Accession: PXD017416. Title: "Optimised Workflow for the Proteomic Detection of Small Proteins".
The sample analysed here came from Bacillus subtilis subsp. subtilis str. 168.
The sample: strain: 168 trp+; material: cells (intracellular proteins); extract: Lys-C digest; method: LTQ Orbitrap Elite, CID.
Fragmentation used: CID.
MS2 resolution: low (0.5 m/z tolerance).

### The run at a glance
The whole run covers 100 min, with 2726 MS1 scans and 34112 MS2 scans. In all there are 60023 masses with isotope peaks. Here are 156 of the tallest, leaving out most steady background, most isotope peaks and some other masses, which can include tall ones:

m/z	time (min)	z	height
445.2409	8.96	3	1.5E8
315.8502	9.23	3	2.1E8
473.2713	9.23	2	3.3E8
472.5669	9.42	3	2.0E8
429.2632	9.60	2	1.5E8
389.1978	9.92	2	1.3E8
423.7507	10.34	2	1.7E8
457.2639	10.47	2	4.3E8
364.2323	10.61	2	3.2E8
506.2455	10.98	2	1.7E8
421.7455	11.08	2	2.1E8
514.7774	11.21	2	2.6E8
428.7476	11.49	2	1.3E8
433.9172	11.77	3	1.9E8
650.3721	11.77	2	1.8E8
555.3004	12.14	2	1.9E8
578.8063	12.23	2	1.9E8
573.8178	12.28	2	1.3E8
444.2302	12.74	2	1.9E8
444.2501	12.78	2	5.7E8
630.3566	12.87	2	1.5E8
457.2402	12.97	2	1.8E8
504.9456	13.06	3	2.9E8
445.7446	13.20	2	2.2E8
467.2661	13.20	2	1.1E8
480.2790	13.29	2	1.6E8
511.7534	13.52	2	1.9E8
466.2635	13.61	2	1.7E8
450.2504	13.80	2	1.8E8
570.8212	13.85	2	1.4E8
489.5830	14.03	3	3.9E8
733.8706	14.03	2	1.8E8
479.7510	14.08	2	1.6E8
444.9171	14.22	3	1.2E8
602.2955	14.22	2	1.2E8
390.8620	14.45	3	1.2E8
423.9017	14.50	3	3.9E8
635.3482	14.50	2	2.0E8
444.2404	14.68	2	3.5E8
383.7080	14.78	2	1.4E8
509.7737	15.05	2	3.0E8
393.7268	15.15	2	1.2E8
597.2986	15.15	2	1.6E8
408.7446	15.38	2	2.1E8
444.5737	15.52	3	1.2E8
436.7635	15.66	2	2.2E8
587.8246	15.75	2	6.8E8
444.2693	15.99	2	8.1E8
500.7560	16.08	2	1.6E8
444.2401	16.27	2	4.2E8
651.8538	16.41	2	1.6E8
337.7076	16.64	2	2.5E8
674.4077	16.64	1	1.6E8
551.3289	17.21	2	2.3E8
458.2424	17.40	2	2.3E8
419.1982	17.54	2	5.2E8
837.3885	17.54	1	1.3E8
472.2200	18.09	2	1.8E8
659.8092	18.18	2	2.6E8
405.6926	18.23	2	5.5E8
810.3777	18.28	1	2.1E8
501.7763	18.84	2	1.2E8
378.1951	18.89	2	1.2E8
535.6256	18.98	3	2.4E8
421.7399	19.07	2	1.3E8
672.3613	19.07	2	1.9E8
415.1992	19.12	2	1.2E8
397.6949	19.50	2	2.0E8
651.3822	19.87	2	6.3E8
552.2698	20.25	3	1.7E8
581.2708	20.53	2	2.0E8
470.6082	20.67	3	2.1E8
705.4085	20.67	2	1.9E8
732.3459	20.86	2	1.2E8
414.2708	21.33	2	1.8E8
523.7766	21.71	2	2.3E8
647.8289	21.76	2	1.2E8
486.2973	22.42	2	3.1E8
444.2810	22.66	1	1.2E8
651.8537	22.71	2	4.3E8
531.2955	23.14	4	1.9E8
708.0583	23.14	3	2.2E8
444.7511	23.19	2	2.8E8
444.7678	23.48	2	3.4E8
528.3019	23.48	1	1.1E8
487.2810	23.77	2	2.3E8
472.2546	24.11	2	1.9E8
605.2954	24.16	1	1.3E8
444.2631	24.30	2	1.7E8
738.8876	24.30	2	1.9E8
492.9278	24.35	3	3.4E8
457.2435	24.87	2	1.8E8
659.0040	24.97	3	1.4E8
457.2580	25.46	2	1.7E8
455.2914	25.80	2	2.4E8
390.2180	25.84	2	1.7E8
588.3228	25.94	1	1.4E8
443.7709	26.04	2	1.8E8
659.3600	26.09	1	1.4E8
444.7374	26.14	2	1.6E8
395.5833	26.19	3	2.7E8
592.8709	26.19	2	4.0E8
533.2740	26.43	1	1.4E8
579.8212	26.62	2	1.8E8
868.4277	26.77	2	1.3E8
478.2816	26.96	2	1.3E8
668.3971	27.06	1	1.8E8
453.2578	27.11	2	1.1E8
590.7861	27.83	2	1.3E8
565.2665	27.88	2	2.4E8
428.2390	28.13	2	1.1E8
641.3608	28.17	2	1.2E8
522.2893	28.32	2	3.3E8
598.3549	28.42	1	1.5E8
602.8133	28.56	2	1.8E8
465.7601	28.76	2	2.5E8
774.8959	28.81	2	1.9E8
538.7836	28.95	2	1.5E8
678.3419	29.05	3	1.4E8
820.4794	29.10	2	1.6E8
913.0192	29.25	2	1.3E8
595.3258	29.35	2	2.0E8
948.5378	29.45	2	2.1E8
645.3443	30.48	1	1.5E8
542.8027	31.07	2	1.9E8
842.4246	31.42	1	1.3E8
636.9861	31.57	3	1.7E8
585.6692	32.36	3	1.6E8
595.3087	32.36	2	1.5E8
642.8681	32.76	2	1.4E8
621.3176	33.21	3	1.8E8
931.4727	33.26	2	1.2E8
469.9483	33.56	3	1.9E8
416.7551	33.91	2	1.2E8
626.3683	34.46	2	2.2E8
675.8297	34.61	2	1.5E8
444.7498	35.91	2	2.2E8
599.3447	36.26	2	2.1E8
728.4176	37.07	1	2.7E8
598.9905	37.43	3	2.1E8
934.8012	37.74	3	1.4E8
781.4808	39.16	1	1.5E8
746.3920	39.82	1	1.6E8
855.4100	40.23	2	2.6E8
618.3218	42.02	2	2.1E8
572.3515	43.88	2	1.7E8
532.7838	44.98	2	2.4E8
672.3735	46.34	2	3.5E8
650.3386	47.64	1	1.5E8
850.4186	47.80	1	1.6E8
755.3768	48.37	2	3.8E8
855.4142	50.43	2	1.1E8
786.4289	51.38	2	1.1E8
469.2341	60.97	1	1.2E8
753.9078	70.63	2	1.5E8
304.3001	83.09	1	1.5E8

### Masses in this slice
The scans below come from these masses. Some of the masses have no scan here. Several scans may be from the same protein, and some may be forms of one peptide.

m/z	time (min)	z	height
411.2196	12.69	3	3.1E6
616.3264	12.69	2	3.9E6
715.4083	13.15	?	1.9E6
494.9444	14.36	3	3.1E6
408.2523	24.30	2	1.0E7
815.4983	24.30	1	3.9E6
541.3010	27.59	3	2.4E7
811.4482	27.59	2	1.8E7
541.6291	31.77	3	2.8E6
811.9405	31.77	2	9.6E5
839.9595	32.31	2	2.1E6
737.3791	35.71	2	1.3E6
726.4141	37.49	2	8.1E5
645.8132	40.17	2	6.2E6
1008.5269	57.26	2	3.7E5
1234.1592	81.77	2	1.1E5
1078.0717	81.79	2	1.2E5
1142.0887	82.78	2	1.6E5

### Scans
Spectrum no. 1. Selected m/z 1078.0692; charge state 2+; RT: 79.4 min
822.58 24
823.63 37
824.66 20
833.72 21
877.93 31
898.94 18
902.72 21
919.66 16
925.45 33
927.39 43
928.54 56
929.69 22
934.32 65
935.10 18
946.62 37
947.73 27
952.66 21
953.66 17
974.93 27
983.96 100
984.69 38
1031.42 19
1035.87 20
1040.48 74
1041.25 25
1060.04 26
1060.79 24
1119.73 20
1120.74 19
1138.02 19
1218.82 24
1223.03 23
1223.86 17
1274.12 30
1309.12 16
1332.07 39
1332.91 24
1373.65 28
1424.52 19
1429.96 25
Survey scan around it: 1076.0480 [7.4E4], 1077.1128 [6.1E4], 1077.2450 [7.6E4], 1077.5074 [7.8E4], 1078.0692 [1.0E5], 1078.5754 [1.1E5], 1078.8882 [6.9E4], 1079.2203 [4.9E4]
Top hit: no confident match

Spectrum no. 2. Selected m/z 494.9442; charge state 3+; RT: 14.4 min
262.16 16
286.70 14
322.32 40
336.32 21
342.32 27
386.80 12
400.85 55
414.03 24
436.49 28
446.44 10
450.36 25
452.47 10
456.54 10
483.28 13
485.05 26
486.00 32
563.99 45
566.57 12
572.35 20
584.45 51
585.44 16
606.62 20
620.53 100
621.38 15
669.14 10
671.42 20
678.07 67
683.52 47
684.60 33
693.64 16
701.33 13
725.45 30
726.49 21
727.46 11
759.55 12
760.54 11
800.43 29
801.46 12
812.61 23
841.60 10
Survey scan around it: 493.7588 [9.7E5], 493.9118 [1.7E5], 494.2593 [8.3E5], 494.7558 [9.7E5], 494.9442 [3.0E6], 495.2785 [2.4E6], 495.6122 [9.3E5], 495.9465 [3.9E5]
Top hit: no reliable match

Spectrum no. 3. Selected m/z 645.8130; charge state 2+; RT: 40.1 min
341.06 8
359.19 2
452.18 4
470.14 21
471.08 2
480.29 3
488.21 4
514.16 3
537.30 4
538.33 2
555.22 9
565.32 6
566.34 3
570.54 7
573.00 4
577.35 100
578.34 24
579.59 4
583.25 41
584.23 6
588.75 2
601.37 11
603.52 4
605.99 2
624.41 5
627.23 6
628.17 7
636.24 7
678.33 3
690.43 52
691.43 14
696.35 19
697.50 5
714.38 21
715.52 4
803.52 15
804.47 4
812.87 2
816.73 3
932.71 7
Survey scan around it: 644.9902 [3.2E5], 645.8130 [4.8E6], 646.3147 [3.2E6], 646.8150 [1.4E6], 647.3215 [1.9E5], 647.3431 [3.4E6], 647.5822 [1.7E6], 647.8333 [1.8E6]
Top hit: EGGDEILPGFEK, 90%
Protein: Dihydrolipoyl dehydrogenase (pdhD, P21880)
Ion assignments: 341.06 (b4-H2O); 359.19 (b4); 470.14 (b5-H2O); 471.08 (b5-H2O isotope); 480.29 (y4); 488.21 (b5); 577.35 (y5); 578.34 (y5 isotope); 583.25 (b6-H2O); 584.23 (b6-H2O isotope); 601.37 (b6); 690.43 (y6); 691.43 (y6 isotope); 696.35 (b7-H2O); 697.50 (b7-H2O isotope); 714.38 (b7); 715.52 (b7 isotope); 803.52 (y7); 804.47 (y7 isotope)

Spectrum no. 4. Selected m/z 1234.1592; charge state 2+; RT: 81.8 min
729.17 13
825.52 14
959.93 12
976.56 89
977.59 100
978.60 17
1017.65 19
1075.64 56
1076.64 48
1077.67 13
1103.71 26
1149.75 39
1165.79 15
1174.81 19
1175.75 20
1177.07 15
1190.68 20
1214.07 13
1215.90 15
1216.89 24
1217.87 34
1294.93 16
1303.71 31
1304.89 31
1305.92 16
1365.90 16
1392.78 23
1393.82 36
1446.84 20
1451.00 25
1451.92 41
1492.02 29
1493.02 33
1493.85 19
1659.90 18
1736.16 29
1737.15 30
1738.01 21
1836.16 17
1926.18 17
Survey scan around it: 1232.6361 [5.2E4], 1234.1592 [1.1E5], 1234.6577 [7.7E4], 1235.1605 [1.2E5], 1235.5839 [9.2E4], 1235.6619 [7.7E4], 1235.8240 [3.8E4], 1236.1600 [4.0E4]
Top hit: IADYGIVGDLFEVVPLLTEEFK, 90%
Protein: Electron transfer flavoprotein subunit alpha (etfA, P94551)
Ion assignments: 976.56 (y8); 1017.65 (b10); 1075.64 (y9); 1174.81 (y10); 1303.71 (y11); 1304.89 (y11 isotope); 1392.78 (b13); 1451.00 (y12); 1492.02 (b14); 1493.02 (b14 isotope); 1736.16 (y15); 1737.15 (y15 isotope)

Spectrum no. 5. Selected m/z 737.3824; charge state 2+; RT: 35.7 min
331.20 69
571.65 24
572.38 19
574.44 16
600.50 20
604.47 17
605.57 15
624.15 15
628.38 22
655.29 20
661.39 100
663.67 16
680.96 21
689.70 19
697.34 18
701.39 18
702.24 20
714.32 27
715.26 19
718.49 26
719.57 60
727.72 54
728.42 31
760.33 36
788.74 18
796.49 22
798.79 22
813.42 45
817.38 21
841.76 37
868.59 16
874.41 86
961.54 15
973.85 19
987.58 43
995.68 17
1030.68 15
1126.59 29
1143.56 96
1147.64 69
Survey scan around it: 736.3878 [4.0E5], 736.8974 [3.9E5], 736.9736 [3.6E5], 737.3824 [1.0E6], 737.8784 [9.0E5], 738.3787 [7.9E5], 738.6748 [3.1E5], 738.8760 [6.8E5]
Top hit: LGGVC[Carbamidomethyl]LNVGC[Carbamidomethyl]IPSK, 99%
Protein: Dihydrolipoyl dehydrogenase (pdhD, P21880)
Ion assignments: 331.20 (y3); 572.38 (a6); 574.44 (y10++); 661.39 (y6); 680.96 (y13++); 697.34 (b7-NH3); 714.32 (b7); 728.42 (p-H2O++); 760.33 (y7); 796.49 (b8-NH3); 813.42 (b8); 874.41 (y8); 987.58 (y9); 1126.59 (b11-NH3); 1143.56 (b11); 1147.64 (y10)

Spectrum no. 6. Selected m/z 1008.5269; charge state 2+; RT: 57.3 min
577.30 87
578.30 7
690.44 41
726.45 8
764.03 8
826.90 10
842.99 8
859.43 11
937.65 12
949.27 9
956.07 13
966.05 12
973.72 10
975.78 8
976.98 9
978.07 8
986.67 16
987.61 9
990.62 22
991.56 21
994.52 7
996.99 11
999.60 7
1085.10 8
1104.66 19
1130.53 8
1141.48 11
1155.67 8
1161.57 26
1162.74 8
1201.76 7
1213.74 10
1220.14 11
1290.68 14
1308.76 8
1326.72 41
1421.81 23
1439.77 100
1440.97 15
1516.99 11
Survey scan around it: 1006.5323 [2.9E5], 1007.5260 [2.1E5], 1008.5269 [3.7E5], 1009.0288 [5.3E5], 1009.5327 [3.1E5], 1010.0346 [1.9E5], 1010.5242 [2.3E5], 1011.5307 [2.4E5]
Compared with scan 3, this peptide measures about 725.43 Da heavier. Recurring here: that scan's y5 and y6. Moved by the same mass: scan 3's b5 to 1213.74 (b12 here), b6 to 1326.72 (b13 here), b7 to 1439.77 (b14 here).
Top hit: GTELVILEGGDEILPGFEK, 90%
Protein: Dihydrolipoyl dehydrogenase (pdhD, P21880)
Ion assignments: 577.30 (y5); 578.30 (y5 isotope); 690.44 (y6); 726.45 (b7); 999.60 (p-H2O++); 1104.66 (y10); 1161.57 (y11); 1162.74 (y11 isotope); 1213.74 (b12); 1290.68 (y12); 1308.76 (b13-H2O); 1326.72 (b13); 1421.81 (b14-H2O); 1439.77 (b14); 1516.99 (y14)

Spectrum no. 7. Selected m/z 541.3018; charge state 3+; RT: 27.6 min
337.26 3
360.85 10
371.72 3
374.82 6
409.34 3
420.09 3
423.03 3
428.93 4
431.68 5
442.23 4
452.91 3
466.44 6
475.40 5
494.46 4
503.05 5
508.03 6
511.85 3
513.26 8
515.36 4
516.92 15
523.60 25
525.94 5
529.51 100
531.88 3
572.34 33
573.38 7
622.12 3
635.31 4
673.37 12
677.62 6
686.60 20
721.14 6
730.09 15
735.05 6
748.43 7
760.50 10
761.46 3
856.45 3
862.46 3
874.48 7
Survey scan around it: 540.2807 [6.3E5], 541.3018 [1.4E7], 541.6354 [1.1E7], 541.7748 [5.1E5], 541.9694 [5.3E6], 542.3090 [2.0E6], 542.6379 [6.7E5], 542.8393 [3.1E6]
Top hit: YSERVLNSTGALALK, 99%
Protein: Dihydrolipoyl dehydrogenase (pdhD, P21880)
Ion assignments: 337.26 (y7++); 431.68 (b7++); 475.40 (b8++); 494.46 (y10++); 515.36 (y5); 516.92 (b9-H2O++); 525.94 (b9++); 572.34 (y6); 573.38 (y6 isotope); 635.31 (b5); 673.37 (y7); 686.60 (y13++); 730.09 (y14++); 748.43 (b6); 760.50 (y8); 761.46 (y8 isotope); 862.46 (b7); 874.48 (y9)

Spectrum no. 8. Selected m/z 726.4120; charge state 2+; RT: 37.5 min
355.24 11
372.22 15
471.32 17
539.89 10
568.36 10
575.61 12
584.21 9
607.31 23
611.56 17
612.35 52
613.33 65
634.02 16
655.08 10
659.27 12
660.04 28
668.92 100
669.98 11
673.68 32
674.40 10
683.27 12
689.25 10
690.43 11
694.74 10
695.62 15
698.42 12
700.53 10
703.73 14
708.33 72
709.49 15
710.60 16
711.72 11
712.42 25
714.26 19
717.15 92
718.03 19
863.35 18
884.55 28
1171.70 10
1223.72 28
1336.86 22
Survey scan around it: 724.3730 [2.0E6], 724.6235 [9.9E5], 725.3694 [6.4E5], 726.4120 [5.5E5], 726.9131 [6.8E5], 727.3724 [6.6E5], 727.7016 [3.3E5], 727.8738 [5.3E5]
Top hit: NAIIATGSRPIELP, 50% or another sequence or form, 50%
Protein: Dihydrolipoyl dehydrogenase (pdhD, P21880), if the peptide is right
Ion assignments: 471.32 (y4); 568.36 (y5); 584.21 (b6); 612.35 (b12++); 634.02 (y12++); 668.92 (b13++); 717.15 (p-H2O++); 884.55 (b9); 1223.72 (b12); 1336.86 (b13)

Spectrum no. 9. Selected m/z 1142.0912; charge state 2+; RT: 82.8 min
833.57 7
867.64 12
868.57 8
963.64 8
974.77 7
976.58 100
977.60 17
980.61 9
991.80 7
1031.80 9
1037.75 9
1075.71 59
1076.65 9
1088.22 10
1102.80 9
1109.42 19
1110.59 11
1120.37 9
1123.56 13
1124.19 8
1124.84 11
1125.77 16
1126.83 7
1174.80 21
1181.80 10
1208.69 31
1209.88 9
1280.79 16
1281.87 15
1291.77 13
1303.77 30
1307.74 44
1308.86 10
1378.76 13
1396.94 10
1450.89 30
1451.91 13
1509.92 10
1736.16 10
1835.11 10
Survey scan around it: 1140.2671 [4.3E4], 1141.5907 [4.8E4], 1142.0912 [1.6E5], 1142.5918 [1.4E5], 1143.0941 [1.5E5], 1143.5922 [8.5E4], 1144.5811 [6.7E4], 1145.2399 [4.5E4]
Compared with scan 4, the neutral mass is about 184.14 Da lighter. Recurring here: that scan's y8, y9, y10, y11, y12 and y15. Moved by the same mass: that scan's b10 to 833.57 (b8 here), b13 to 1208.69 (b11 here), b14 to 1307.74 (b12 here).
Top hit: DYGIVGDLFEVVPLLTEEFK, 90%
Protein: Electron transfer flavoprotein subunit alpha (etfA, P94551)
Ion assignments: 833.57 (b8); 963.64 (b9-NH3); 974.77 (y17++); 976.58 (y8); 977.60 (y8 isotope); 980.61 (b9); 1075.71 (y9); 1076.65 (y9 isotope); 1174.80 (y10); 1208.69 (b11); 1209.88 (b11 isotope); 1303.77 (y11); 1307.74 (b12); 1308.86 (b12 isotope); 1450.89 (y12); 1451.91 (y12 isotope); 1736.16 (y15); 1835.11 (y16)

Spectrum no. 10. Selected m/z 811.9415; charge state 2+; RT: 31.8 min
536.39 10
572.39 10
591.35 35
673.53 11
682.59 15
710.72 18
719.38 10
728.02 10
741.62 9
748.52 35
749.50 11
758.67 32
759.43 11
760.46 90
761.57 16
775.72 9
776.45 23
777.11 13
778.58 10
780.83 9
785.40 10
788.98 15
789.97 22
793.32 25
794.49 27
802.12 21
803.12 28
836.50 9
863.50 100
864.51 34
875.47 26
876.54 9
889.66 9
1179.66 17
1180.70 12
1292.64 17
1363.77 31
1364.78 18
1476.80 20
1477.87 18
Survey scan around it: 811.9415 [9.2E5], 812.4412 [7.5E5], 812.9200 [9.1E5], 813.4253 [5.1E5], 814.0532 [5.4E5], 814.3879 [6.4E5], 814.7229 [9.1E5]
Relative to scan 7, this peptide measures about 0.98 Da heavier. Shared peaks include scan 7's b6, y6, y7 and y8.
Top hit: YSERVLN[Deamidated]STGALALK, 99%
Protein: Dihydrolipoyl dehydrogenase (pdhD, P21880)
Ion assignments: 536.39 (b4); 572.39 (y6); 673.53 (y7); 682.59 (b13++); 748.52 (b6); 749.50 (b6 isotope); 760.46 (y8); 761.57 (y8 isotope); 803.12 (p-H2O++); 863.50 (b7); 864.51 (b7 isotope); 875.47 (y9); 876.54 (y9 isotope); 1179.66 (b11); 1180.70 (b11 isotope); 1292.64 (b12); 1363.77 (b13); 1364.78 (b13 isotope); 1476.80 (b14); 1477.87 (b14 isotope)

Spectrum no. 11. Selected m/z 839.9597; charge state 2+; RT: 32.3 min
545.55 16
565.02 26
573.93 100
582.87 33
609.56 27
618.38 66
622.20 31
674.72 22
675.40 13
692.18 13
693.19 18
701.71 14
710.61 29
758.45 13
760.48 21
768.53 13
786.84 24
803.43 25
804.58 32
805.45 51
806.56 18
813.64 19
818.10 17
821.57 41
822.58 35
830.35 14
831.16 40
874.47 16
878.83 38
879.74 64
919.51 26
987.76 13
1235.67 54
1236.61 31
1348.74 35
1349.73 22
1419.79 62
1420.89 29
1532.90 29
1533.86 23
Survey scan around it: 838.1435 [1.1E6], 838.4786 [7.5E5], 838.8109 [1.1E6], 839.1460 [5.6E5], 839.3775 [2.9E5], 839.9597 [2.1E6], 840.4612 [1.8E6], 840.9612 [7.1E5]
Relative to scan 7, the neutral mass is about 57.02 Da heavier. Shared peaks include scan 7's y8 and y9. Shifted by that mass: that scan's b6 to 805.45, b7 to 919.51.
Top hit: YSE[Carbamidomethyl]RVLNSTGALALK, 70% or another sequence or form, 30%
Protein: Dihydrolipoyl dehydrogenase (pdhD, P21880), if the peptide is right
Ion assignments: 582.87 (b10++); 618.38 (b11++); 622.20 (y12++); 675.40 (b5-NH3); 710.61 (b13++); 760.48 (y8); 805.45 (b6); 806.56 (b6 isotope); 831.16 (p-H2O++); 874.47 (y9); 919.51 (b7); 987.76 (y10); 1235.67 (b11); 1236.61 (b11 isotope); 1348.74 (b12); 1349.73 (b12 isotope); 1419.79 (b13); 1420.89 (b13 isotope); 1532.90 (b14); 1533.86 (b14 isotope)

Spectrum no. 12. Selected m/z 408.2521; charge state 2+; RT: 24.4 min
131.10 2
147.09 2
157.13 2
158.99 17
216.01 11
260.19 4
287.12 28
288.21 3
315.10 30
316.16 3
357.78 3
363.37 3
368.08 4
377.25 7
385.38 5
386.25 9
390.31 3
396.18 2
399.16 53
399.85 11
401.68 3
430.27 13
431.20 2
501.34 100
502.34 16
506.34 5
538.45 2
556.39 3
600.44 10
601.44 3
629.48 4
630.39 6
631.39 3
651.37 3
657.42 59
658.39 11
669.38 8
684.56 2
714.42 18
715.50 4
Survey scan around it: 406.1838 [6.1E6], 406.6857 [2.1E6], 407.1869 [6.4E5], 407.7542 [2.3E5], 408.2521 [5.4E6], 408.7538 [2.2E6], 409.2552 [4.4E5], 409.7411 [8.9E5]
Top hit: TGGVAGLLK, 99%
Protein: Dihydrolipoyl dehydrogenase (pdhD, P21880)
Ion assignments: 131.10 (a2); 147.09 (y1); 158.99 (b2); 216.01 (b3); 260.19 (y2); 287.12 (a4); 315.10 (b4); 357.78 (y8++); 368.08 (b5-H2O); 386.25 (b5); 399.16 (p-H2O++); 430.27 (y4); 431.20 (y4 isotope); 501.34 (y5); 502.34 (y5 isotope); 556.39 (b7); 600.44 (y6); 601.44 (y6 isotope); 651.37 (b8-H2O); 657.42 (y7); 658.39 (y7 isotope); 669.38 (b8); 714.42 (y8); 715.50 (y8 isotope)

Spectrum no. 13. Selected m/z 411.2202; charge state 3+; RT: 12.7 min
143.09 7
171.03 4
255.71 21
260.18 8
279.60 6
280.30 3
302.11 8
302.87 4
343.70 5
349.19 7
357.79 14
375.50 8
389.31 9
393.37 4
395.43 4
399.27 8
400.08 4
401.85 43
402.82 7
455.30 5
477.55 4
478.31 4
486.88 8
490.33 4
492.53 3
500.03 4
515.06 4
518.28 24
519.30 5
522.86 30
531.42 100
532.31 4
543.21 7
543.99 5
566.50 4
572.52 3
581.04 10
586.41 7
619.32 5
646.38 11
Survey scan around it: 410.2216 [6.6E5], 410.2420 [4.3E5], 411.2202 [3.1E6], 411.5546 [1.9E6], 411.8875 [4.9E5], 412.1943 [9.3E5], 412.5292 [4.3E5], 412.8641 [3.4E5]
Top hit: AVRQMQEELK, 99%
Protein: Sec translocon accessory complex subunit YrbF (yrbF, O32052)
Ion assignments: 260.18 (y2); 357.79 (b6++); 389.31 (y3); 455.30 (b4); 486.88 (b8++); 518.28 (y4); 519.30 (y4 isotope); 531.42 (y8++); 581.04 (y9++); 586.41 (b5); 646.38 (y5)

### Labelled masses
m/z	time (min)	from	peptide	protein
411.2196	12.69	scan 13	AVRQMQEELK	yrbF
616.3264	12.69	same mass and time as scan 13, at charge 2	AVRQMQEELK	yrbF
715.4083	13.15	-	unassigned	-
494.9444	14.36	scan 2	unassigned	-
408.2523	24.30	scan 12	TGGVAGLLK	pdhD
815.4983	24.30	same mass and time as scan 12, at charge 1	TGGVAGLLK	pdhD
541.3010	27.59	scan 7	YSERVLNSTGALALK	pdhD
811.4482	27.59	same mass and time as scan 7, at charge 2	YSERVLNSTGALALK	pdhD
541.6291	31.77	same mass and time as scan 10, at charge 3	YSERVLN[Deamidated]STGALALK	pdhD
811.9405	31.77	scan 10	YSERVLN[Deamidated]STGALALK	pdhD
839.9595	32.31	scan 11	YSE[Carbamidomethyl]RVLNSTGALALK (uncertain)	pdhD, if the peptide is right
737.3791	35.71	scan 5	LGGVC[Carbamidomethyl]LNVGC[Carbamidomethyl]IPSK	pdhD
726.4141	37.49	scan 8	NAIIATGSRPIELP (uncertain)	pdhD, if the peptide is right
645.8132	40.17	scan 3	EGGDEILPGFEK	pdhD
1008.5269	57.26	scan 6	GTELVILEGGDEILPGFEK	pdhD
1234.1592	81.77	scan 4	IADYGIVGDLFEVVPLLTEEFK	etfA
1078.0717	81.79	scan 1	unassigned	-
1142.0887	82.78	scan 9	DYGIVGDLFEVVPLLTEEFK	etfA

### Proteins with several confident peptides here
- Scans 3, 5, 6, 7, 10 and 12: 5 peptides of Dihydrolipoyl dehydrogenase (pdhD, P21880). These scans cover residues 43-56, 100-108, 159-173 and 199-217 of its 470 residues. Scans 8 and 11 may belong here too.
- Scans 4 and 9: 2 peptides of Electron transfer flavoprotein subunit alpha (etfA, P94551). These scans cover residues 298-319 of its 325 residues.